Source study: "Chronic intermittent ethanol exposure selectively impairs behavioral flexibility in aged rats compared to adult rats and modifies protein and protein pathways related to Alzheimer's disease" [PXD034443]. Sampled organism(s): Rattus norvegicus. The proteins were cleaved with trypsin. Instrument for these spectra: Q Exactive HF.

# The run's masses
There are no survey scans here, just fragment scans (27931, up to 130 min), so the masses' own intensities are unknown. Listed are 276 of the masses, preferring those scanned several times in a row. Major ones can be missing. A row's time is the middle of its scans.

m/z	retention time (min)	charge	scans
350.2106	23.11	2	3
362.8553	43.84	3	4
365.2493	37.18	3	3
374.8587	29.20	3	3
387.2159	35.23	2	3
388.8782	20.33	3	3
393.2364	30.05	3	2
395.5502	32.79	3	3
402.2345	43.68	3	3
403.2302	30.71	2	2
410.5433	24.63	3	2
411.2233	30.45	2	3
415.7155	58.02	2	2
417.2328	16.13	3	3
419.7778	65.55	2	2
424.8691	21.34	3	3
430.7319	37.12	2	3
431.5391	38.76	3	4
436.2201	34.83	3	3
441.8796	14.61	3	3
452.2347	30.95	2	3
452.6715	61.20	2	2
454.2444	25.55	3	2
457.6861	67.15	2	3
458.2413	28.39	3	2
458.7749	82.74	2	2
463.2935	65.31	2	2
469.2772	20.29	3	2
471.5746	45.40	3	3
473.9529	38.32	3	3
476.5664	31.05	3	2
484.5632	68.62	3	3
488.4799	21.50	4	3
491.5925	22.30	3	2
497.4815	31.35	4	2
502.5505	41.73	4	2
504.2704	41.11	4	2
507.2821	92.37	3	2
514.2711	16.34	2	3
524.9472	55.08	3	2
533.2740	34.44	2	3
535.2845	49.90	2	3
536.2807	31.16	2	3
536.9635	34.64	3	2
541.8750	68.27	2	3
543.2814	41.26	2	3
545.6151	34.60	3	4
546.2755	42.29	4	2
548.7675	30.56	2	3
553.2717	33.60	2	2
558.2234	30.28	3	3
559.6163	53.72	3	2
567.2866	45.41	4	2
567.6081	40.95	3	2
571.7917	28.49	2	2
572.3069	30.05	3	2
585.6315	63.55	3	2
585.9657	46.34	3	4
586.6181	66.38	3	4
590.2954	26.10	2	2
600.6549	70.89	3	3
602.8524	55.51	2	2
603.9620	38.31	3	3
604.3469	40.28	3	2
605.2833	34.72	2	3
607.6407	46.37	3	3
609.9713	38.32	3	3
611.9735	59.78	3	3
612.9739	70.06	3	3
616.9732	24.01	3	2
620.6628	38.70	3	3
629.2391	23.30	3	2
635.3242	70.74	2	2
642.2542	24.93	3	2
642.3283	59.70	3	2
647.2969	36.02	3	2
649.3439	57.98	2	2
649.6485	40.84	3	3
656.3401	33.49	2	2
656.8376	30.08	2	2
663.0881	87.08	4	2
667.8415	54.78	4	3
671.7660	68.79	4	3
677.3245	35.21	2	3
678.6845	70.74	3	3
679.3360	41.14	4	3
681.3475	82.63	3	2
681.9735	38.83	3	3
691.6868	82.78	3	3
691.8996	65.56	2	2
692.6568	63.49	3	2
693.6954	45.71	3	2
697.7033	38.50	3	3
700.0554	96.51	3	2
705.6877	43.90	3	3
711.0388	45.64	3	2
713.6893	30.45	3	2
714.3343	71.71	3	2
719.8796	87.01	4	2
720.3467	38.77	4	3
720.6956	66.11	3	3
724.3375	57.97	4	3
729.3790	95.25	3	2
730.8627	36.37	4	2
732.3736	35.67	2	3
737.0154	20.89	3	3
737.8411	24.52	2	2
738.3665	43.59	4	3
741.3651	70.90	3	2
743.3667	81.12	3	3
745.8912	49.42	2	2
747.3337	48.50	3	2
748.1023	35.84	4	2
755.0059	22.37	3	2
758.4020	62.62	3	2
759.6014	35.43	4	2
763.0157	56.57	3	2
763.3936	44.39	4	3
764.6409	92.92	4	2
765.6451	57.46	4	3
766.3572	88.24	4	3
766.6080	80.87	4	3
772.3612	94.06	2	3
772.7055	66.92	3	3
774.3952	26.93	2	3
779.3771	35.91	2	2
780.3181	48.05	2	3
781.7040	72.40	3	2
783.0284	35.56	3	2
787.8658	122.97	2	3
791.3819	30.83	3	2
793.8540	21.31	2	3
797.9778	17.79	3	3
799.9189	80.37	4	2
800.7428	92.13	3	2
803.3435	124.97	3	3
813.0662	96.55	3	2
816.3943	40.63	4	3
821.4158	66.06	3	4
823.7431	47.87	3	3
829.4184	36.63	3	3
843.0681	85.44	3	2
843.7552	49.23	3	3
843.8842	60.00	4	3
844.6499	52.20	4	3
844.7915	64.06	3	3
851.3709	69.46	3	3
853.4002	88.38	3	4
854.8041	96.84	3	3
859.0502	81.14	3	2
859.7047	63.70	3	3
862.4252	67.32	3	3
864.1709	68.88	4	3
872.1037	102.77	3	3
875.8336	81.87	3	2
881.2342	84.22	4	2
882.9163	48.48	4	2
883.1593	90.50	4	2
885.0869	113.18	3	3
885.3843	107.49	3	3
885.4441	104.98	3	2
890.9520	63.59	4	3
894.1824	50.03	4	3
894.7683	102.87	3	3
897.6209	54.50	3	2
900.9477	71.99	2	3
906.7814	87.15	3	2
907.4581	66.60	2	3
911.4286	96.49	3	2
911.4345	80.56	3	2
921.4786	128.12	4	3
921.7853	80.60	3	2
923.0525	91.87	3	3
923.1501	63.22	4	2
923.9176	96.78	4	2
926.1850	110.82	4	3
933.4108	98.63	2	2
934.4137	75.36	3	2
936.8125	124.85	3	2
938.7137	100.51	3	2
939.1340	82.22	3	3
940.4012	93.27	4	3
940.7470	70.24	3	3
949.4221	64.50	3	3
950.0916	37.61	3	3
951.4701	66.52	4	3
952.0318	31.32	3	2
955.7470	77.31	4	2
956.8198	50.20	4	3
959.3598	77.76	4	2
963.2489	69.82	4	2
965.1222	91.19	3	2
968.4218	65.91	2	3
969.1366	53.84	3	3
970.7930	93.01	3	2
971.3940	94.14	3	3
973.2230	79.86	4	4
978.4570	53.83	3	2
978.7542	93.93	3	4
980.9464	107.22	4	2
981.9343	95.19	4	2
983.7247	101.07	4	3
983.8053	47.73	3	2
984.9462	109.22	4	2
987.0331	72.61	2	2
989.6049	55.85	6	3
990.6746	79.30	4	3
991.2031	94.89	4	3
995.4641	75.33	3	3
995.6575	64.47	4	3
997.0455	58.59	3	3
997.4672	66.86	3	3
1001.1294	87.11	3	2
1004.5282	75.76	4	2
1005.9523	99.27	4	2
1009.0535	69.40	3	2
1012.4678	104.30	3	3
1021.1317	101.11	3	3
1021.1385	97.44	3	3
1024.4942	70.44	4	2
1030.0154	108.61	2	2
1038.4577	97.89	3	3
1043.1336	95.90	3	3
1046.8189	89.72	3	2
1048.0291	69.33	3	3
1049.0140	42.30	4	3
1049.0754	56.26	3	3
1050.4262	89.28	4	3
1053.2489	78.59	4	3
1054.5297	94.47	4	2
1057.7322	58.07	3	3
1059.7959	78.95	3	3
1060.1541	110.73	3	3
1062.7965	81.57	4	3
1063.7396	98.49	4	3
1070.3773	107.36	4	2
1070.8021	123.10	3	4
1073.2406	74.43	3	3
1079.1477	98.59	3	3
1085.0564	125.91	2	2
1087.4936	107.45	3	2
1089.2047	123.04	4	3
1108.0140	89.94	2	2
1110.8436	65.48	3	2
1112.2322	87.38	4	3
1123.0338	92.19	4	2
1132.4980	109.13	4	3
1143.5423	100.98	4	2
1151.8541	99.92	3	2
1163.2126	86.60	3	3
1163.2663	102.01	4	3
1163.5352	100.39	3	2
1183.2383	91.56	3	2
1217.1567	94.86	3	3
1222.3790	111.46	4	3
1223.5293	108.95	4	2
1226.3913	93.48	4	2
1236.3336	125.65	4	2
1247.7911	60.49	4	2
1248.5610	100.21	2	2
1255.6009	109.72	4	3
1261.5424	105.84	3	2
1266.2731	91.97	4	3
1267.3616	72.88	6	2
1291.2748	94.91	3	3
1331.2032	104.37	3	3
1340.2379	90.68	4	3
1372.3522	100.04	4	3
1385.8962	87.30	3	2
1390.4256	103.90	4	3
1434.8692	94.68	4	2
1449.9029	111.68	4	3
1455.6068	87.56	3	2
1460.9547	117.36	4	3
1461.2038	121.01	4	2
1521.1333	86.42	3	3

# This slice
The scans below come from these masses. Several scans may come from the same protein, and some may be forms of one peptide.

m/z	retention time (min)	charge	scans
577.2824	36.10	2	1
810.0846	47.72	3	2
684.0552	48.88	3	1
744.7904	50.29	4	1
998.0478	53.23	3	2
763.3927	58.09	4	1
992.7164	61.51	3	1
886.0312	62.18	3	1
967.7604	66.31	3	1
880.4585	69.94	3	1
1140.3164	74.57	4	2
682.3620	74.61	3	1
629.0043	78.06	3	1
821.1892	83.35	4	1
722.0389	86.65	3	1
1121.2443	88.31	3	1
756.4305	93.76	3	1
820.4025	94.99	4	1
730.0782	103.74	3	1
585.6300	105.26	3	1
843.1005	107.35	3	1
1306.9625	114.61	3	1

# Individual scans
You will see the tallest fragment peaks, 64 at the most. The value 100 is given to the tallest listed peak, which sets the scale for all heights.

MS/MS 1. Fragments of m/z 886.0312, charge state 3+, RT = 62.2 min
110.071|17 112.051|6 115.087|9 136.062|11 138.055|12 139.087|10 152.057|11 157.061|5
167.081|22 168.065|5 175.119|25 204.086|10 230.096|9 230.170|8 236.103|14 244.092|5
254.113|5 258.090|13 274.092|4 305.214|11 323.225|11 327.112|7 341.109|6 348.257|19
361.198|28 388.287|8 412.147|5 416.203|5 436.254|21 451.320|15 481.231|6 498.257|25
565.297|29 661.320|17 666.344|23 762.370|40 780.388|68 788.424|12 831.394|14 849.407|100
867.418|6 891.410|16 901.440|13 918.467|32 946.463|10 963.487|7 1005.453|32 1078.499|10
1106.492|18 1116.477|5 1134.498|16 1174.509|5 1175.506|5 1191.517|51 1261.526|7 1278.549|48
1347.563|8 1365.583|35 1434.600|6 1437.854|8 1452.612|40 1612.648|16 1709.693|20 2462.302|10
ID: [+304.2071]-METNS[+79.9663]PC[+57.0215]SSSGENETYHWR
Certainty: confident, 99%
Could also be: n/a
Matched peaks: 110.071 imm(H), 175.119 y1, 230.096 int. PC[+57.0215]-CO, 244.092 int. EN, 258.090 int. PC[+57.0215], 305.214 cleaved tag, 361.198 y2, 436.254 b1, 481.231 y3-NH3, 498.257 y3, 565.297 b2, 661.320 y4, 666.344 b3, 762.370 y5, 780.388 b4, 849.407 b5-H3PO4, 891.410 y6, 946.463 b6-H3PO4, 1005.453 y7, 1106.492 b7-H3PO4, 1116.477 y8-H2O, 1134.498 y8, 1191.517 y9, 1261.526 y10-NH3, 1278.549 y10, 1347.563 y11-H2O, 1365.583 y11, 1434.600 y12-H2O, 1452.612 y12, 1612.648 y13, 1709.693 y14

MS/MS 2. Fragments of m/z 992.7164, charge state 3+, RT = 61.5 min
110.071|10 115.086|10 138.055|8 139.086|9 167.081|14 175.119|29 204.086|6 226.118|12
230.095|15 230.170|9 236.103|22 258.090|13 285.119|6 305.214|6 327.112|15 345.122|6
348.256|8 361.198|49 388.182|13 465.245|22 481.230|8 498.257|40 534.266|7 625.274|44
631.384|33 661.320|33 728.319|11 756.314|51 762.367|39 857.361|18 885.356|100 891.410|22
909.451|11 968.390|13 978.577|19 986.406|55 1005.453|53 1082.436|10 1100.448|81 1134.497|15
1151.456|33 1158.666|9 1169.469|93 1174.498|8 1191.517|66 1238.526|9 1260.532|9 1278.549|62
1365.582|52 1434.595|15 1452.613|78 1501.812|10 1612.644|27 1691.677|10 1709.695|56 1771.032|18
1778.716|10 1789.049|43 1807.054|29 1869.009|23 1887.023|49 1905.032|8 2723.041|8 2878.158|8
Compared with scan 1, this peptide measures about 320.06 Da heavier. Shared peaks include that scan's y7, y8, y9, y10, y11, y12, y13 and y14. Shifted by that mass: scan 1's b1 to 756.314 (b3 here), b2 to 885.356 (b4 here), b3 to 986.406 (b5 here), b4 to 1100.448 (b6 here).
ID: [+304.2071]-C[+57.0215]C[+57.0215]METNS[+79.9663]PC[+57.0215]SSSGENETYHWR
Certainty: confident, 99%
Could also be: n/a
Matched peaks: 110.071 imm(H), 175.119 y1, 230.095 int. PC[+57.0215]-CO, 258.090 int. PC[+57.0215], 305.214 cleaved tag, 327.112 int. PC[+57.0215]S-H2O, 345.122 int. PC[+57.0215]S, 361.198 y2, 465.245 b1, 481.230 y3-NH3, 498.257 y3, 625.274 b2, 661.320 y4, 728.319 a3, 756.314 b3, 762.367 y5, 857.361 a4, 885.356 b4, 891.410 y6, 968.390 b5-H2O, 986.406 b5, 1005.453 y7, 1082.436 b6-H2O, 1100.448 b6, 1134.497 y8, 1169.469 b7-H3PO4, 1174.498 y9-NH3, 1191.517 y9, 1260.532 y10-H2O, 1278.549 y10, 1365.582 y11, 1434.595 y12-H2O, 1452.613 y12, 1612.644 y13, 1691.677 y14-H2O, 1709.695 y14, 1778.716 y15-H3PO4

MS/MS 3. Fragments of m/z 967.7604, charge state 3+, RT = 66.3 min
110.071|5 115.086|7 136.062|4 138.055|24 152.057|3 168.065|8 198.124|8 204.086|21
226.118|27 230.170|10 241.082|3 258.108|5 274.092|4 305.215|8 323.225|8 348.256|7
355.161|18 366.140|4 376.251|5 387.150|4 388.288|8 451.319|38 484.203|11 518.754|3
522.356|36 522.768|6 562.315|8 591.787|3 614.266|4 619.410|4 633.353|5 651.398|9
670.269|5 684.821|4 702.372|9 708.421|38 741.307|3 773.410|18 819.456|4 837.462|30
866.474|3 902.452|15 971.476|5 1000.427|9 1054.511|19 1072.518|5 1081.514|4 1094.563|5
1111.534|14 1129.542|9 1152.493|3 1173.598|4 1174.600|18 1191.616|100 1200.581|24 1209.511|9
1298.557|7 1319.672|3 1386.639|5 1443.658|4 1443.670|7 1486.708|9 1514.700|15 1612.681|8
ID: [+304.2071]-AGEAS[+79.9663]AES[+79.9663]TGAADGAPQEEGEAK[+304.2071]
Certainty: possible, 55%
Could also be: [+304.2071]-AGEAS[+79.9663]AEST[+79.9663]GAADGAPQEEGEAK[+304.2071] (possible, 45%)
The site of the modification is ambiguous.
Matched peaks (first sequence): 198.124 int. PQ-CO, 226.118 int. PQ, 258.108 int. QE, 305.215 cleaved tag, 348.256 a1, 355.161 int. PQE, 376.251 b1, 387.150 int. QEE, 451.319 y1, 484.203 int. PQEE, 522.356 y2, 562.315 b3, 633.353 b4, 651.398 y3, 670.269 int. PQEEGE, 702.372 b5-H3PO4, 708.421 y4, 773.410 b6-H3PO4, 819.456 y5-H2O, 837.462 y5, 902.452 b7-H3PO4, 1000.427 b7, 1094.563 y7, 1173.598 y8-H2O, 1174.600 y8-NH3, 1191.616 y8, 1298.557 b11-H3PO4, 1319.672 y10, 1612.681 b15-H3PO4

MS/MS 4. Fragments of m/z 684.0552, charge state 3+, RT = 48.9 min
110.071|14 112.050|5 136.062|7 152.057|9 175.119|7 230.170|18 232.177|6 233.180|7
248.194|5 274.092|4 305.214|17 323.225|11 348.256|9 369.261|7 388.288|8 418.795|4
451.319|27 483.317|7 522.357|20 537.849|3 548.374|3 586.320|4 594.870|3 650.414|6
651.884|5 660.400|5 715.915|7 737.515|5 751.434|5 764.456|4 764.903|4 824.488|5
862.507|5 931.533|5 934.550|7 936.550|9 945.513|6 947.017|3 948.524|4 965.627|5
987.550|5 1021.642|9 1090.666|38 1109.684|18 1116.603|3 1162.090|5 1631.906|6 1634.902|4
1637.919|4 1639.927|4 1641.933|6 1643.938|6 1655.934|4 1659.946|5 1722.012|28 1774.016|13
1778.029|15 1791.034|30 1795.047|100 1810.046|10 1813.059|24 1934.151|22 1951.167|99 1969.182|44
ID: [+304.2071]-K[+304.2071]VEGS[+79.9663]PNQAK[+304.2071]
Certainty: confident, 99%
Could also be: n/a
Matched peaks: 305.214 cleaved tag, 369.261 b1 2+, 418.795 b2 2+, 451.319 y1, 483.317 b3 2+, 522.357 y2, 586.320 b5-H2O 2+, 594.870 b6-H3PO4 2+, 650.414 y3, 651.884 b7-H3PO4 2+, 715.915 b8-H3PO4 2+, 737.515 b1, 751.434 b9-H3PO4 2+, 764.456 y4, 764.903 b8 2+, 965.627 b3, 987.550 y7-H3PO4, 1116.603 y8-H3PO4

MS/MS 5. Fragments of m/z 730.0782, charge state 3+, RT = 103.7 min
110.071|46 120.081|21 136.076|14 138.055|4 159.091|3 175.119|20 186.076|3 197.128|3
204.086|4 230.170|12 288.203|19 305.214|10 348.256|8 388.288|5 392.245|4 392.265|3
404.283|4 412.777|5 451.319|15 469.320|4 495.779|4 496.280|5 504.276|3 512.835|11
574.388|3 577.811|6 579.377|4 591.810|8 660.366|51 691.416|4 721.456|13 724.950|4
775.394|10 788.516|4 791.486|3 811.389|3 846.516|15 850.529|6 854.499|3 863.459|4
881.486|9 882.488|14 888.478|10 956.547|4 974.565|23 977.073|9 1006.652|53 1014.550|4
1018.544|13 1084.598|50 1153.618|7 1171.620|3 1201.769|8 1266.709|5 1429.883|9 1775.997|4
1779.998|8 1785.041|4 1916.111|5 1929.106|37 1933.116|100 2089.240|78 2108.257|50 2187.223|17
ID: [+304.2071]-SK[+304.2071]LS[+79.9663]PVLDGVSELR
Certainty: confident, 99%
Could also be: n/a
Matched peaks: 175.119 y1, 288.203 y2, 305.214 cleaved tag, 392.245 b1, 412.777 b2 2+, 469.320 b3 2+, 504.276 y4, 660.366 y6, 775.394 y7, 888.478 y8, 1006.652 b4-H3PO4, 1084.598 y10, 1153.618 y11-H3PO4, 1266.709 y12-H3PO4

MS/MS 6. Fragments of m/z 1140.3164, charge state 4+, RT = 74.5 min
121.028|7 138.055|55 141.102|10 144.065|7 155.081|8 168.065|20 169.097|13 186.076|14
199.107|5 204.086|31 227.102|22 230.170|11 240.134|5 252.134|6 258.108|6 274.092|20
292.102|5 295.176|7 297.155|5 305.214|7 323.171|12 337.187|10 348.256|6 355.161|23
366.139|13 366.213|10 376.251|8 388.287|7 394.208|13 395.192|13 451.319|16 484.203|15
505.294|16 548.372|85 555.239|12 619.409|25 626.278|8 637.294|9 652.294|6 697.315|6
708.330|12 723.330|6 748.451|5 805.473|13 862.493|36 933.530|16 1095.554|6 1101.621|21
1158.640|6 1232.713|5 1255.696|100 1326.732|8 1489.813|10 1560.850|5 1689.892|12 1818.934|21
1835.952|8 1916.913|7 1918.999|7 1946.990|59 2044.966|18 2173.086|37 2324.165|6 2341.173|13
ID: [+304.2071]-AEPEK[+304.2071]S[+79.9663]EGAAEEQPEPAPAPEQEAAAPGPAAGGEAPK[+304.2071]
Certainty: confident, 99%
Could also be: n/a
Matched peaks: 141.102 int. PA-CO, 155.081 int. PG, 169.097 int. PA, 199.107 int. EP-CO, 227.102 int. EP, 240.134 int. APA, 252.134 int. PGP, 258.108 int. EQ, 297.155 int. AAPG, 305.214 cleaved tag, 323.171 int. APGP, 337.187 int. PAPA, 348.256 a1, 355.161 int. EQP, 366.213 y4-NH3 2+, 376.251 b1, 394.208 int. PGPAA, 395.192 int. PEPA, 451.319 y1, 484.203 int. EEQP, 505.294 b2, 548.372 y2, 555.239 int. PEQEA, 619.409 y3, 626.278 int. PEQEAA, 652.294 int. PAPEQE, 748.451 y4, 805.473 y5, 862.493 y6, 933.530 y7, 1101.621 y9, 1158.640 y10, 1232.713 b6-H3PO4, 1255.696 y11, 1326.732 y12, 1489.813 b9-H3PO4, 1560.850 b10-H3PO4, 1689.892 b11-H3PO4, 1818.934 b12-H3PO4, 1916.913 b12, 1946.990 b13-H3PO4, 2044.966 b13, 2173.086 b15-H3PO4, 2341.173 b17-H3PO4

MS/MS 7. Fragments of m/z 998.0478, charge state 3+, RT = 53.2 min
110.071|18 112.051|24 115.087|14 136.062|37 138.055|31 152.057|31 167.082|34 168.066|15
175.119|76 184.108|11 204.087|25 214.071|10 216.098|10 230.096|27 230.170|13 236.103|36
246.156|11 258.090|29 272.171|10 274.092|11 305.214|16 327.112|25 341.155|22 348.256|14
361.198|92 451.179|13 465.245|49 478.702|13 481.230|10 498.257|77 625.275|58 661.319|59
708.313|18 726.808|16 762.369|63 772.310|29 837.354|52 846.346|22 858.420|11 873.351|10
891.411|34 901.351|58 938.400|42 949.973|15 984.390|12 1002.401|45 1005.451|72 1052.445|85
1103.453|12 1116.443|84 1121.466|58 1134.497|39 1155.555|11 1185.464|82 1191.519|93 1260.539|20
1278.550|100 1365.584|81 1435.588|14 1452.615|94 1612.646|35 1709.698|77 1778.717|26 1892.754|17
Relative to scan 2, the neutral mass is about 15.99 Da heavier. Recurring here: that scan's y7, y8, y9, y10, y11, y12, y13 and y14. Shifted by that mass: that scan's b3 to 772.310, b4 to 901.351, b5 to 1002.401, b6 to 1116.443.
ID: [+304.2071]-C[+57.0215]C[+57.0215]M[+15.9949]ETNS[+79.9663]PC[+57.0215]SSSGENETYHWR
Certainty: confident, 99%
Could also be: n/a
Matched peaks: 110.071 imm(H), 175.119 y1, 216.098 int. TN, 230.096 int. PC[+57.0215]-CO, 258.090 int. PC[+57.0215], 305.214 cleaved tag, 361.198 y2, 465.245 b1, 481.230 y3-NH3, 498.257 y3, 625.275 b2, 661.319 y4, 708.313 b3-CH4SO, 726.808 y12 2+, 762.369 y5, 772.310 b3, 837.354 b4-CH4SO, 846.346 y14-H2O 2+, 891.411 y6, 901.351 b4, 938.400 b5-CH4SO, 984.390 b5-H2O, 1002.401 b5, 1005.451 y7, 1052.445 b6-CH4SO, 1116.443 b6, 1134.497 y8, 1185.464 b7-H3PO4, 1191.519 y9, 1260.539 y10-H2O, 1278.550 y10, 1365.584 y11, 1435.588 y12-NH3, 1452.615 y12, 1612.646 y13, 1709.698 y14, 1778.717 y15-H3PO4, 1892.754 y16-H3PO4

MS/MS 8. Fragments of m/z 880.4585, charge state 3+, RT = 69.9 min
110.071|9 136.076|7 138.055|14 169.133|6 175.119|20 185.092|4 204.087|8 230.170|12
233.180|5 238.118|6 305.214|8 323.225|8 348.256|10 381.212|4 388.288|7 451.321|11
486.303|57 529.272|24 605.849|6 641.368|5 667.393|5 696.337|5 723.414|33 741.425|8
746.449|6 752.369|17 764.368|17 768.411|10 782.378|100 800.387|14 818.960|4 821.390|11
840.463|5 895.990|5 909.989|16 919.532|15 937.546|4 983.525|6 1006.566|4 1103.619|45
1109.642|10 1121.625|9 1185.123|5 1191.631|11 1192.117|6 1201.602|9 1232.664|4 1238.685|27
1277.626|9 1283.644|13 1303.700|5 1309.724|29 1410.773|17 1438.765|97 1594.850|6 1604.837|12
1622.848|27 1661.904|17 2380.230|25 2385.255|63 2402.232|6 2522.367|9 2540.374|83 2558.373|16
ID: [+304.2071]-K[+304.2071]ENEEAEPSPVPGT[+79.9663]PTLR
Certainty: confident, 99%
Could also be: n/a
Matched peaks: 175.119 y1, 185.092 int. PS, 305.214 cleaved tag, 381.212 int. PSPV, 486.303 y4, 723.414 y7-H3PO4, 768.411 b8 2+, 821.390 y7, 909.989 b11 2+, 919.532 y9-H3PO4, 1006.566 y10-H3PO4, 1103.619 y11-H3PO4, 1109.642 b4, 1201.602 y11, 1232.664 y12-H3PO4, 1238.685 b5, 1303.700 y13-H3PO4, 1309.724 b6, 1410.773 a7, 1438.765 b7, 1594.850 a9, 1604.837 b9-H2O, 1622.848 b9

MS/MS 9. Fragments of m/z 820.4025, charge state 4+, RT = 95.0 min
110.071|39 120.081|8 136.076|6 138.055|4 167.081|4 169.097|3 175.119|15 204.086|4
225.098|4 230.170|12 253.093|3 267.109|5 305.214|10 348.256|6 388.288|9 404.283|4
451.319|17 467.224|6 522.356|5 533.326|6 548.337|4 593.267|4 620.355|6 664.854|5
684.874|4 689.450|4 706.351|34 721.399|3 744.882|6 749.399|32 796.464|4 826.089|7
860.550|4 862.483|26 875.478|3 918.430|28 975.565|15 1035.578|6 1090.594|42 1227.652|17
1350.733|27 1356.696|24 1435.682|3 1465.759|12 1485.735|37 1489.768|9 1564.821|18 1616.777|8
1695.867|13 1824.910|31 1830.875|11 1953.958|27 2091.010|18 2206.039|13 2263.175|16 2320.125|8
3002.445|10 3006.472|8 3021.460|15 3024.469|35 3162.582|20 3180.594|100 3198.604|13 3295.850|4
ID: [+304.2071]-VESELLDHEEMVDK[+304.2071]PDIGS[+79.9663]YER
Certainty: confident, 99%
Could also be: n/a
Matched peaks: 110.071 imm(H), 136.076 imm(Y), 175.119 y1, 225.098 int. DH-CO, 253.093 int. DH, 267.109 int. HE, 305.214 cleaved tag, 404.283 b1, 467.224 y3, 533.326 b2, 548.337 int. DK[+304.2071], 593.267 y5-H3PO4, 620.355 b3, 706.351 y6-H3PO4, 721.399 a4, 749.399 b4, 862.483 b5, 918.430 y8-H3PO4, 975.565 b6, 1090.594 b7, 1227.652 b8, 1350.733 y9-H3PO4, 1356.696 b9, 1465.759 y10-H3PO4, 1485.735 b10, 1564.821 y11-H3PO4, 1616.777 b11, 1695.867 y12-H3PO4, 1824.910 y13-H3PO4, 1830.875 b13, 1953.958 y14-H3PO4, 2091.010 y15-H3PO4, 2206.039 y16-H3PO4, 2263.175 b14, 3006.472 b21-H3PO4

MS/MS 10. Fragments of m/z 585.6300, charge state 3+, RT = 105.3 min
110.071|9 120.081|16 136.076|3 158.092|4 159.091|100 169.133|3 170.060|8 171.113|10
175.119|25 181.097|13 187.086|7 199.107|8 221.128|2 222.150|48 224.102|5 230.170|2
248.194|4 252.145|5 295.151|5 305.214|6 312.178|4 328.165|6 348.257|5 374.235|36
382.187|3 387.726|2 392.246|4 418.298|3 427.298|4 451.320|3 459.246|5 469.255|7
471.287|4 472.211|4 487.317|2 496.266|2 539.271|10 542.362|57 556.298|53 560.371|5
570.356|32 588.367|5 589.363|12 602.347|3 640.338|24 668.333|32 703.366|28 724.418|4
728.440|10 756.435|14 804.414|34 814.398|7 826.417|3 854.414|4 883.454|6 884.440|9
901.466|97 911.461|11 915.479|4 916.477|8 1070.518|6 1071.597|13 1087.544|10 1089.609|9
ID: [+304.2071]-S[+79.9663]PVWPTFPFHR
Certainty: confident, 99%
Could also be: n/a
Matched peaks: 110.071 imm(H), 120.081 imm(F), 158.092 y1-NH3, 159.091 imm(W), 171.113 int. PT-CO, 175.119 y1, 181.097 int. PT-H2O, 199.107 int. PT, 295.151 y2-NH3, 305.214 cleaved tag, 312.178 y2, 382.187 int. PFH, 459.246 y3, 471.287 b2-H3PO4, 472.211 b1, 539.271 y4-NH3, 556.298 y4, 570.356 b3-H3PO4, 640.338 a3, 668.333 b3, 703.366 y5, 756.435 b4-H3PO4, 804.414 y6, 826.417 a4, 854.414 b4, 883.454 y7-H2O, 884.440 y7-NH3, 901.466 y7, 1070.518 y8-NH3, 1087.544 y8

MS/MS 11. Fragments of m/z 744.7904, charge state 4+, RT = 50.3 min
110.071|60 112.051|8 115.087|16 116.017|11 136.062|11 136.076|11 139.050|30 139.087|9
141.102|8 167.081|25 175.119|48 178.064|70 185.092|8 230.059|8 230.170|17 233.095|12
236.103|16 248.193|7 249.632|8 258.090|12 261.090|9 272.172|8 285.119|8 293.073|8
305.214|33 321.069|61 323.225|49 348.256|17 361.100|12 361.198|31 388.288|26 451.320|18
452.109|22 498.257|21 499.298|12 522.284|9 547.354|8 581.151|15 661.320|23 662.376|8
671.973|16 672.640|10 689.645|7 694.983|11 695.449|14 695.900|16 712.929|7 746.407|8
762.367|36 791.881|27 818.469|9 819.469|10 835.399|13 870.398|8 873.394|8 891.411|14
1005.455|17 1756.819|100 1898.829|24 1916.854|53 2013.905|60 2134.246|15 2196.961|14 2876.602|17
ID: [+304.2071]-C[+57.0215]C[+57.0215]METNS[+79.9663]PC[+57.0215]SSSGENETYHWR
Certainty: possible, 45%
Could also be: [+304.2071]-C[+57.0215]C[+57.0215]MET[+79.9663]NSPC[+57.0215]SSSGENETYHWR (unlikely, 20%); [+304.2071]-C[+57.0215]C[+57.0215]METNSPC[+57.0215]S[+79.9663]SSGENETYHWR (unlikely, 10%); [+304.2071]-C[+57.0215]C[+57.0215]METNSPC[+57.0215]SS[+79.9663]SGENETYHWR (unlikely, 5%); something else (unlikely, 20%)
The site of the modification is ambiguous.
Matched peaks (first sequence): 110.071 imm(H), 136.076 imm(Y), 175.119 y1, 249.632 y3 2+, 305.214 cleaved tag, 361.198 y2, 498.257 y3, 661.320 y4, 762.367 y5, 873.394 y6-H2O, 891.411 y6, 1005.455 y7

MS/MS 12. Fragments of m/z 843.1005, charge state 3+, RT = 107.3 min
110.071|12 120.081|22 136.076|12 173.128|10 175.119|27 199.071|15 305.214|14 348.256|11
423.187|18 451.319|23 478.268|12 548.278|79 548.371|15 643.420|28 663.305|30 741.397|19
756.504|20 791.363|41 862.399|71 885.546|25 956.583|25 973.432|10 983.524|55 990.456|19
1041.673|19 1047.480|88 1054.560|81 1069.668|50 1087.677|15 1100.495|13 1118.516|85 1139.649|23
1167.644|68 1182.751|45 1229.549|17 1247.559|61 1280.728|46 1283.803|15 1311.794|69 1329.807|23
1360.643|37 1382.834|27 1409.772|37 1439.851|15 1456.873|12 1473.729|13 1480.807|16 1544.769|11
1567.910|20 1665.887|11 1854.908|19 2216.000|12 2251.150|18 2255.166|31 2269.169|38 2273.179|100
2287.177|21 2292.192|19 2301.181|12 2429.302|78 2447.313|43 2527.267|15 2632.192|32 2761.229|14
ID: [+304.2071]-IRS[+79.9663]IEALLEAGQAQDSQASR
Certainty: confident, 99%
Could also be: n/a
Matched peaks: 175.119 y1, 305.214 cleaved tag, 423.187 y8-NH3 2+, 548.278 y5, 643.420 b3-H3PO4, 663.305 y6, 741.397 b3, 756.504 b4-H3PO4, 791.363 y7, 862.399 y8, 885.546 b5-H3PO4, 956.583 b6-H3PO4, 973.432 y9-NH3, 983.524 b5, 990.456 y9, 1047.480 y10, 1054.560 b6, 1069.668 b7-H3PO4, 1118.516 y11, 1139.649 a7, 1167.644 b7, 1182.751 b8-H3PO4, 1229.549 y12-H2O, 1247.559 y12, 1280.728 b8, 1311.794 b9-H3PO4, 1360.643 y13, 1382.834 b10-H3PO4, 1409.772 b9, 1439.851 b11-H3PO4, 1473.729 y14, 1480.807 b10, 1544.769 y15, 1567.910 b12-H3PO4, 1665.887 b12, 2527.267 p

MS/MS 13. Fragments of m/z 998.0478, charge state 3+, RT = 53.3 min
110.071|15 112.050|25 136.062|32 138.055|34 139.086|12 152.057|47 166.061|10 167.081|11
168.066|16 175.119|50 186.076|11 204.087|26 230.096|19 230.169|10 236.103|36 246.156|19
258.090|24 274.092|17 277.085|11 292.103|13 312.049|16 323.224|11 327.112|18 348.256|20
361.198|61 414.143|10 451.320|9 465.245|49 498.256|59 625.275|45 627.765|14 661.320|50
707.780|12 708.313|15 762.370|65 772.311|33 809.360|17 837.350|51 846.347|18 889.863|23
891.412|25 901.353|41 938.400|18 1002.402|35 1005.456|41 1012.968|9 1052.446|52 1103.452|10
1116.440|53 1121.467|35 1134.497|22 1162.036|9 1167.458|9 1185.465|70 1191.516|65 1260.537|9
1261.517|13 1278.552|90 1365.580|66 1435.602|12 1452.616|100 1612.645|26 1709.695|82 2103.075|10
Same precursor as scan 7 and at about the same time. Shared peaks include that scan's y7, y8, y9, y10, y11, y12, y13 and y14.
ID: [+304.2071]-C[+57.0215]C[+57.0215]M[+15.9949]ETNS[+79.9663]PC[+57.0215]SSSGENETYHWR
Certainty: confident, 99%
Could also be: n/a
Matched peaks: 110.071 imm(H), 175.119 y1, 230.096 int. PC[+57.0215]-CO, 258.090 int. PC[+57.0215], 277.085 int. M[+15.9949]E, 361.198 y2, 465.245 b1, 498.256 y3, 625.275 b2, 661.320 y4, 708.313 b3-CH4SO, 762.370 y5, 772.311 b3, 837.350 b4-CH4SO, 846.347 y14-H2O 2+, 889.863 y15-H3PO4 2+, 891.412 y6, 901.353 b4, 938.400 b5-CH4SO, 1002.402 b5, 1005.456 y7, 1052.446 b6-CH4SO, 1116.440 b6, 1134.497 y8, 1185.465 b7-H3PO4, 1191.516 y9, 1260.537 y10-H2O, 1261.517 y10-NH3, 1278.552 y10, 1365.580 y11, 1452.616 y12, 1612.645 y13, 1709.695 y14

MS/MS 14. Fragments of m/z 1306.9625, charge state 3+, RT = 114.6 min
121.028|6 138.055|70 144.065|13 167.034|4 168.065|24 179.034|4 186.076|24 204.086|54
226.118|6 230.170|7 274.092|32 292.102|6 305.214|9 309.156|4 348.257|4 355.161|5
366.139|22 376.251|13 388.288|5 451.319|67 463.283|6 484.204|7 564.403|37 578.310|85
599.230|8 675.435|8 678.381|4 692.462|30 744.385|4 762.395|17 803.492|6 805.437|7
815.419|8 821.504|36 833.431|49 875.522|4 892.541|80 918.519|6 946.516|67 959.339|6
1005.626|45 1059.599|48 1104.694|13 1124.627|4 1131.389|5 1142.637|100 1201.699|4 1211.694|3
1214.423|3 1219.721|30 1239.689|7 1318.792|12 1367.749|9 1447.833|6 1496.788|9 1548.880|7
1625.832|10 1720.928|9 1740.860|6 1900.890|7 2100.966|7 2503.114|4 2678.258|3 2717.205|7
ID: [+304.2071]-ASDPSALLT[+79.9663]PQEEDC[+57.0215]AEGDTEVDVIAEQLK[+304.2071]
Certainty: confident, 99%
Could also be: n/a
Matched peaks: 226.118 int. PQ, 305.214 cleaved tag, 348.257 a1, 355.161 int. PQE, 376.251 b1, 451.319 y1, 463.283 b2, 484.204 int. PQEE, 564.403 y2, 578.310 b3, 599.230 int. PQEED, 675.435 y3-NH3, 692.462 y3, 744.385 b5-H2O, 762.395 b5, 803.492 y4-H2O, 805.437 a6, 815.419 b6-H2O, 821.504 y4, 833.431 b6, 875.522 y5-NH3, 892.541 y5, 918.519 a7, 946.516 b7, 1005.626 y6, 1059.599 b8, 1104.694 y7, 1142.637 b9-H3PO4, 1219.721 y8, 1239.689 b10-H3PO4, 1318.792 y9, 1367.749 b11-H3PO4, 1447.833 y10, 1496.788 b12-H3PO4, 1548.880 y11, 1625.832 b13-H3PO4, 1720.928 y13, 1740.860 b14-H3PO4, 1900.890 b15-H3PO4, 2100.966 b17-H3PO4, 2503.114 b21-H3PO4, 2717.205 b23-H3PO4

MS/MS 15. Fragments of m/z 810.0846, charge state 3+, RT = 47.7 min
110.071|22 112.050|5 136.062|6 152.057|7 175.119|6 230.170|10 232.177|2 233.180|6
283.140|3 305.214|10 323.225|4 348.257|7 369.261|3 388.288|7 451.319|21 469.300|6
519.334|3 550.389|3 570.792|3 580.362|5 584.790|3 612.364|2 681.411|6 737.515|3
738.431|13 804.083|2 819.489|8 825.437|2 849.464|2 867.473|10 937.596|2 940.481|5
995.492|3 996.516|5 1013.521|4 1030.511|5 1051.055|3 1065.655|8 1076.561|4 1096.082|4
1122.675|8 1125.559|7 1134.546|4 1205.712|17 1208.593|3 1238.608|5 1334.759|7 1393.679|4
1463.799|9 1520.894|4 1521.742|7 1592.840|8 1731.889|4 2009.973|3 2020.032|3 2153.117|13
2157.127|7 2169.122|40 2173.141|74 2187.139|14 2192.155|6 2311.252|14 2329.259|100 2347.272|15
ID: [+304.2071]-K[+304.2071]AEGAGTEEEGT[+79.9663]Q[+0.9840]K[+304.2071]
Certainty: probable, 90%
Could also be: n/a
Matched peaks: 305.214 cleaved tag, 369.261 b1 2+, 451.319 y1, 469.300 b3 2+, 580.362 y2, 612.364 b7 2+, 737.515 b1, 804.083 p-H2O 3+, 825.437 b11-H2O 2+, 849.464 y5-H3PO4, 937.596 b3, 940.481 b13-H3PO4 2+, 1065.655 b5, 1122.675 b6, 1205.712 b7-H2O, 1208.593 y8-H3PO4, 1334.759 b8-H2O, 1393.679 y11-H3PO4, 1463.799 b9-H2O, 1592.840 b10-H2O

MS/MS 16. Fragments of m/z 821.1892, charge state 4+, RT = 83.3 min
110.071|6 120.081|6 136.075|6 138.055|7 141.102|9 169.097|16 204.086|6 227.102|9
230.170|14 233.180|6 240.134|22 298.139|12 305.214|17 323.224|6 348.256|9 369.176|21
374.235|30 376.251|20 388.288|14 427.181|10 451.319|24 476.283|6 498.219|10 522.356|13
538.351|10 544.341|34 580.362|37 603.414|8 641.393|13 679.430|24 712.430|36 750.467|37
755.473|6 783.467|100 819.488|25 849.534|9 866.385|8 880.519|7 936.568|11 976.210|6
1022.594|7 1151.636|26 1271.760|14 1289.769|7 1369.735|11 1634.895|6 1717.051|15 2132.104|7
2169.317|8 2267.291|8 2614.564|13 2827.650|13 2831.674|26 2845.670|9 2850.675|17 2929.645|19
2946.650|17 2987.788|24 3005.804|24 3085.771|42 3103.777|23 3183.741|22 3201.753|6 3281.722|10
ID: [+304.2071]-APAPAAPAAEPQAEAPVASSEQSVAVK[+304.2071]E
Certainty: confident, 99%
Could also be: n/a
Matched peaks: 240.134 int. APA, 298.139 int. AEP, 305.214 cleaved tag, 348.256 a1, 369.176 int. PAAE, 376.251 b1, 544.341 b3, 580.362 y2, 603.414 int. AVK[+304.2071], 641.393 b4, 679.430 y3, 712.430 b5, 750.467 y4, 755.473 a6, 783.467 b6, 849.534 y5, 880.519 b7, 936.568 y6, 1022.594 b9, 1151.636 b10, 1634.895 y13

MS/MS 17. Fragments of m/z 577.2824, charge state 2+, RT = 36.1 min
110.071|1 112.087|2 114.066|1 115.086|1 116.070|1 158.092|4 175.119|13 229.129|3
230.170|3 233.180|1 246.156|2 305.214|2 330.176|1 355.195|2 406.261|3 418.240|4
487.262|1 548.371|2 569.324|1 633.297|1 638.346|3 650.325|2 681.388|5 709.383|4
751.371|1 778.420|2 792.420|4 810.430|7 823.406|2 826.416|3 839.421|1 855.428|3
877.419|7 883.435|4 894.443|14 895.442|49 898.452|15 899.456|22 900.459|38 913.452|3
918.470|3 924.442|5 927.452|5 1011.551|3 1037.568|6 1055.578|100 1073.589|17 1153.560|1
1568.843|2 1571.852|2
ID: [+304.2071]-TYS[+79.9663]ATAR
Certainty: probable, 90%
Could also be: n/a
Matched peaks: 112.087 imm(R-NH3), 158.092 y1-NH3, 175.119 y1, 229.129 y2-NH3, 246.156 y2, 305.214 cleaved tag, 330.176 y3-NH3, 406.261 b1, 418.240 y4, 487.262 y5-H3PO4, 569.324 b2, 638.346 b3-H3PO4, 650.325 y6-H3PO4, 709.383 b4-H3PO4, 810.430 b5-H3PO4, 1153.560 p

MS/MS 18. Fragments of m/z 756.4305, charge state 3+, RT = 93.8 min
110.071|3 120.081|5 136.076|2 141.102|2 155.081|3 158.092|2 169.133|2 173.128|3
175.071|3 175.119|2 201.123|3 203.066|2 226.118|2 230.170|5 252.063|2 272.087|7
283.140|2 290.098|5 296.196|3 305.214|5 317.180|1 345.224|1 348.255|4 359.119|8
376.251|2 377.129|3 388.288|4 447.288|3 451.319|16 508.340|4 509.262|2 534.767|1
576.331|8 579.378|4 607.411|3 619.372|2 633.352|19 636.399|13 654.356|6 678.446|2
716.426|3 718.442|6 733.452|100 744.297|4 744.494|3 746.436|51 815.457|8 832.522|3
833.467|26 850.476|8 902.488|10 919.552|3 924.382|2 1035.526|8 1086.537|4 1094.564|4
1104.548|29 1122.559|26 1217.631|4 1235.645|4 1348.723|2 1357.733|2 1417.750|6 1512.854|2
ID: [+304.2071]-AAEGISSDSLLSVPGQK[+304.2071]
Certainty: confident, 99%
Could also be: n/a
Matched peaks: 155.081 int. PG, 173.128 int. IS-CO, 175.071 int. SS, 201.123 int. IS, 203.066 int. SD, 272.087 int. SSD-H2O, 283.140 int. PGQ, 290.098 int. SSD, 305.214 cleaved tag, 348.255 a1, 376.251 b1, 377.129 int. SSDS, 447.288 b2, 451.319 y1, 576.331 b3, 579.378 y2, 619.372 y3-NH3, 633.352 b4, 636.399 y3, 716.426 y4-NH3, 718.442 a5, 733.452 y4, 746.436 b5, 815.457 b6-H2O, 832.522 y5, 833.467 b6, 902.488 b7-H2O, 919.552 y6, 1035.526 b8, 1094.564 a9, 1104.548 b9-H2O, 1122.559 b9, 1217.631 b10-H2O, 1235.645 b10, 1348.723 b11, 1417.750 b12-H2O

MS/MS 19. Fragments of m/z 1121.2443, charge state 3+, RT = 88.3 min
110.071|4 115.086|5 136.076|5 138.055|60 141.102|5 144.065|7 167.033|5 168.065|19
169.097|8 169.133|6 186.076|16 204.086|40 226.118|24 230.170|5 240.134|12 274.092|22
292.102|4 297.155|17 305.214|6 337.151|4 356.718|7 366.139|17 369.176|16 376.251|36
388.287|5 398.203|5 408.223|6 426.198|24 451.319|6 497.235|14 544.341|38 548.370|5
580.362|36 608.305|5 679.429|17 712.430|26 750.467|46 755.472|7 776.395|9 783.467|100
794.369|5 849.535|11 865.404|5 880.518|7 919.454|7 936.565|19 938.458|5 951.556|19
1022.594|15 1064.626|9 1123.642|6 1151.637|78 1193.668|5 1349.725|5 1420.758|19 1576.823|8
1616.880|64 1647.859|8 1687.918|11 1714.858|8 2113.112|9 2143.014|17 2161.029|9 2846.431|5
Compared with scan 16, this peptide measures about 79.98 Da heavier. Recurring here: scan 16's b7, b9, b10, y2, y3, y4, y5 and y6. Shifted by that mass: that scan's y13 to 1714.858.
ID: [+304.2071]-APAPAAPAAEPQAEAPVASS[+79.9663]EQSVAVK[+304.2071]E
Certainty: possible, 55%
Could also be: [+304.2071]-APAPAAPAAEPQAEAPVAS[+79.9663]SEQSVAVK[+304.2071]E (possible, 45%)
The site of the modification is ambiguous.
Matched peaks (first sequence): 141.102 int. PA-CO, 169.097 int. PA, 226.118 int. PQ, 240.134 int. APA, 297.155 int. PQA, 305.214 cleaved tag, 369.176 int. PAAE, 376.251 b1, 408.223 int. PAPAA, 426.198 int. AEPQ, 497.235 int. PQAEA, 544.341 b3, 580.362 y2, 679.429 y3, 712.430 b5, 750.467 y4, 755.472 a6, 783.467 b6, 849.535 y5, 880.518 b7, 936.565 y6, 951.556 b8, 1022.594 b9, 1064.626 y7, 1123.642 a10, 1151.637 b10, 1193.668 y8, 1349.725 y10-H3PO4, 1420.758 y11-H3PO4, 1576.823 b14, 1616.880 y13-H3PO4, 1647.859 b15, 1687.918 y14-H3PO4, 1714.858 y13, 2113.112 y18-H3PO4

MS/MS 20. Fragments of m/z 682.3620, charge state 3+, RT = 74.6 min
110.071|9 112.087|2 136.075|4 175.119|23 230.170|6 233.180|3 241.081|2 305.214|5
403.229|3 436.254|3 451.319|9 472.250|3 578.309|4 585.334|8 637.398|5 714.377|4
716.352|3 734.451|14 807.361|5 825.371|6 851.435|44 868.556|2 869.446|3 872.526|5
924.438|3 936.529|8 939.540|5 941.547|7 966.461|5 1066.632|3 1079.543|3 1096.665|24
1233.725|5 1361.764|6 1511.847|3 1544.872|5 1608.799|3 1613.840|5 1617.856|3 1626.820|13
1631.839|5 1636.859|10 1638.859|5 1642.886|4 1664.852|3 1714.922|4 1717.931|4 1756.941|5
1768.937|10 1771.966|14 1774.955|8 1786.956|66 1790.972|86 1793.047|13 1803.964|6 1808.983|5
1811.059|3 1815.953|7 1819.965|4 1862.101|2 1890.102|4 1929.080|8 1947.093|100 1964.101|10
ID: [+304.2071]-MK[+304.2071]LDHELS[+79.9663]LDR
Certainty: confident, 99%
Could also be: n/a
Matched peaks: 110.071 imm(H), 112.087 imm(R-NH3), 175.119 y1, 305.214 cleaved tag, 403.229 y3, 436.254 b1, 472.250 y4-H3PO4, 585.334 y5-H3PO4, 714.377 y6-H3PO4, 851.435 y7-H3PO4, 868.556 b2, 966.461 y8-H3PO4, 1079.543 y9-H3PO4, 1096.665 b4, 1233.725 b5, 1511.847 y10-H3PO4, 1544.872 b8-H3PO4

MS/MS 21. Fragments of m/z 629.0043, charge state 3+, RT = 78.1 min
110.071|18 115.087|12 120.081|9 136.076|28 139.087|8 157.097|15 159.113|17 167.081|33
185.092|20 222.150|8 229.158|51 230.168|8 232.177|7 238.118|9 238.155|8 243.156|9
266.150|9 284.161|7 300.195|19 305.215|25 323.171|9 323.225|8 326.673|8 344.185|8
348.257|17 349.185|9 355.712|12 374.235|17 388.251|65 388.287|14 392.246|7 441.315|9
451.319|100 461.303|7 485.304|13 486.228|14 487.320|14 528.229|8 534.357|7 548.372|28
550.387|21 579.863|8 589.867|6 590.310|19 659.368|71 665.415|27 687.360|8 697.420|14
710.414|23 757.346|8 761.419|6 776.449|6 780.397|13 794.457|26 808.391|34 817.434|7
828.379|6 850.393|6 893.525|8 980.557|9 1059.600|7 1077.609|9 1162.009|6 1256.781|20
ID: [+304.2071]-T[+79.9663]PPQPSVEDVK[+304.2071]
Certainty: confident, 99%
Could also be: n/a
Matched peaks: 266.150 int. PSV-H2O, 284.161 int. PSV, 305.215 cleaved tag, 323.171 int. PPQ, 451.319 y1, 485.304 b2-H3PO4, 486.228 b1, 528.229 int. PSVED, 550.387 y2, 665.415 y3, 710.414 b4-H3PO4, 776.449 y4-H2O, 780.397 a4, 794.457 y4, 808.391 b4, 893.525 y5, 980.557 y6, 1059.600 y7-H2O, 1077.609 y7

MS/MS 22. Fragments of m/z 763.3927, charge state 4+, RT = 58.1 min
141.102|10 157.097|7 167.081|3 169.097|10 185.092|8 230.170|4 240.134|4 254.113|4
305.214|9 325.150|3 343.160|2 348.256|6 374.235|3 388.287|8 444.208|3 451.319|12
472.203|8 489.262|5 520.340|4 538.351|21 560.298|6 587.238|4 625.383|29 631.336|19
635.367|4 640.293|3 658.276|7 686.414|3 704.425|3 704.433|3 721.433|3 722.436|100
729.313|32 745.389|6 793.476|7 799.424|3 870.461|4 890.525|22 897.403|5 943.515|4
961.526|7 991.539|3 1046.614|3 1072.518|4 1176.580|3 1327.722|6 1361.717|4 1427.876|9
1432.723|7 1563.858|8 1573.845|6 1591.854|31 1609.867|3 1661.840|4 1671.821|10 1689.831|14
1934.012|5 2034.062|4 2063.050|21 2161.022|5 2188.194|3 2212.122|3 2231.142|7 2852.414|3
ID: [+304.2071]-S[+79.9663]DAAPAASDSK[+304.2071]PSSAEPAPSSK[+304.2071]
Certainty: confident, 99%
Could also be: n/a
Matched peaks: 141.102 int. AP-CO, 157.097 int. PS-CO, 167.081 int. PS-H2O, 169.097 int. AP, 185.092 int. PS, 240.134 int. AAP, 305.214 cleaved tag, 343.160 int. PSSA, 451.319 y1, 472.203 int. PSSAE, 489.262 b2-H3PO4, 520.340 y2-H2O, 538.351 y2, 560.298 b3-H3PO4, 587.238 b2, 625.383 y3, 631.336 b4-H3PO4, 635.367 int. DSK[+304.2071], 658.276 b3, 704.425 y4-H2O, 722.436 y4, 729.313 b4, 793.476 y5, 799.424 b6-H3PO4, 870.461 b7-H3PO4, 890.525 y6, 897.403 b6, 1072.518 b9-H3PO4, 1361.717 y11, 1591.854 b11-H3PO4, 1661.840 a11, 1671.821 b11-H2O, 1689.831 b11, 1934.012 b15-H3PO4, 2063.050 b16-H3PO4, 2161.022 b16, 2231.142 b18-H3PO4

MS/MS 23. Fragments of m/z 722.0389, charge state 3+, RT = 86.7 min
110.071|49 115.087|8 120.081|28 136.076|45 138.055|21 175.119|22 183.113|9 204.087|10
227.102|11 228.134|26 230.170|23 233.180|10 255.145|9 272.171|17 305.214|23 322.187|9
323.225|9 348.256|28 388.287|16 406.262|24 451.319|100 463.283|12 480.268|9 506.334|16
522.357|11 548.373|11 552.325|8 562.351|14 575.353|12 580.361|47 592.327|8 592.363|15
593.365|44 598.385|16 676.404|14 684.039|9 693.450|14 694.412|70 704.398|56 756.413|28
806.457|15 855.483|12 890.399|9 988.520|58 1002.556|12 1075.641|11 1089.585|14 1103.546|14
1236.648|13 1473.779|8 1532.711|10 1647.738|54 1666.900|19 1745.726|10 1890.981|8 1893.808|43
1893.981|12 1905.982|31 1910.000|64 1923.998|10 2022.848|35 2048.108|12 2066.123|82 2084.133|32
ID: [+304.2071]-RAS[+79.9663]TQFSFVYLAHPR
Certainty: possible, 50%
Could also be: [+304.2071]-RAST[+79.9663]QFSFVYLAHPR (possible, 45%)
The site of the modification is ambiguous.
Matched peaks (first sequence): 110.071 imm(H), 120.081 imm(F), 136.076 imm(Y), 175.119 y1, 255.145 y2-NH3, 272.171 y2, 305.214 cleaved tag, 480.268 y4, 756.413 y6, 855.483 y7, 1002.556 y8, 1089.585 y9, 1236.648 y10, 1473.779 b10-H3PO4

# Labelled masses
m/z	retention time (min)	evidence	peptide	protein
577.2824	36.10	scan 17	[+304.2071]-TYS[+79.9663]ATAR	Csdc2
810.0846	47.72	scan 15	[+304.2071]-K[+304.2071]AEGAGTEEEGT[+79.9663]Q[+0.9840]K[+304.2071]	Basp1
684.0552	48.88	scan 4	[+304.2071]-K[+304.2071]VEGS[+79.9663]PNQAK[+304.2071]	Rrbp1
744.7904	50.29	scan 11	[+304.2071]-C[+57.0215]C[+57.0215]METNS[+79.9663]PC[+57.0215]SSSGENETYHWR (only a guess)	Dmxl2, if the peptide is right
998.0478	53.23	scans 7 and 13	[+304.2071]-C[+57.0215]C[+57.0215]M[+15.9949]ETNS[+79.9663]PC[+57.0215]SSSGENETYHWR	Dmxl2
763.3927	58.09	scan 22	[+304.2071]-S[+79.9663]DAAPAASDSK[+304.2071]PSSAEPAPSSK[+304.2071]	a variant or close relative of Basp1
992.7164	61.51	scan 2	[+304.2071]-C[+57.0215]C[+57.0215]METNS[+79.9663]PC[+57.0215]SSSGENETYHWR	Dmxl2
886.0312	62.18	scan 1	[+304.2071]-METNS[+79.9663]PC[+57.0215]SSSGENETYHWR	Dmxl2
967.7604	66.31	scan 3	[+304.2071]-AGEAS[+79.9663]AES[+79.9663]TGAADGAPQEEGEAK[+304.2071] (site uncertain)	Basp1
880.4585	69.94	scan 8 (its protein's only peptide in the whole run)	[+304.2071]-K[+304.2071]ENEEAEPSPVPGT[+79.9663]PTLR	Abcc4 (rests on one peptide)
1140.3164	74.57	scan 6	[+304.2071]-AEPEK[+304.2071]S[+79.9663]EGAAEEQPEPAPAPEQEAAAPGPAAGGEAPK[+304.2071]	Basp1
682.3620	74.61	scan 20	[+304.2071]-MK[+304.2071]LDHELS[+79.9663]LDR	Dmxl2
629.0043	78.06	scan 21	[+304.2071]-T[+79.9663]PPQPSVEDVK[+304.2071]	Dmxl2
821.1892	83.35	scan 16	[+304.2071]-APAPAAPAAEPQAEAPVASSEQSVAVK[+304.2071]E	Basp1
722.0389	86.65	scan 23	[+304.2071]-RAS[+79.9663]TQFSFVYLAHPR (site uncertain)	Dmxl2
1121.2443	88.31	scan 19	[+304.2071]-APAPAAPAAEPQAEAPVASS[+79.9663]EQSVAVK[+304.2071]E (site uncertain)	Basp1
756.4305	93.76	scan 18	[+304.2071]-AAEGISSDSLLSVPGQK[+304.2071]	Dmxl2
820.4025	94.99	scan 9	[+304.2071]-VESELLDHEEMVDK[+304.2071]PDIGS[+79.9663]YER	Dmxl2
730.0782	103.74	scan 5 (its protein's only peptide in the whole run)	[+304.2071]-SK[+304.2071]LS[+79.9663]PVLDGVSELR	Tbr1 (rests on one peptide)
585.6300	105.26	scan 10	[+304.2071]-S[+79.9663]PVWPTFPFHR	Csdc2
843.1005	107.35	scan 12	[+304.2071]-IRS[+79.9663]IEALLEAGQAQDSQASR	Rrbp1
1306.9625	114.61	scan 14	[+304.2071]-ASDPSALLT[+79.9663]PQEEDC[+57.0215]AEGDTEVDVIAEQLK[+304.2071]	Dmxl2

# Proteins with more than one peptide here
- Scans 1, 2, 7, 9, 13, 14, 18, 20, 21 and 23: 8 peptides of Dmx-like 2 (Dmxl2, A0A8I5ZMW1). These scans cover residues 219-233, 444-454, 926-942, 1031-1051, 2011-2040, 2102-2123 and 2239-2249 of its 3035 residues. Scan 11 may belong here too.
- Scans 3, 6, 15, 16, 19 and 22: 5 peptides of Brain acid soluble protein 1 (Basp1, Q05175) or of its close relatives.
- Scans 4 and 12: 2 peptides of Ribosome-binding protein 1 (Rrbp1, F1M853). These scans cover residues 631-640 and 1007-1026 of its 1453 residues.
- Scans 10 and 17: 2 peptides of Cold shock domain-containing protein C2 (Csdc2, Q63430). These scans cover residues 19-29 and 57-63 of its 154 residues.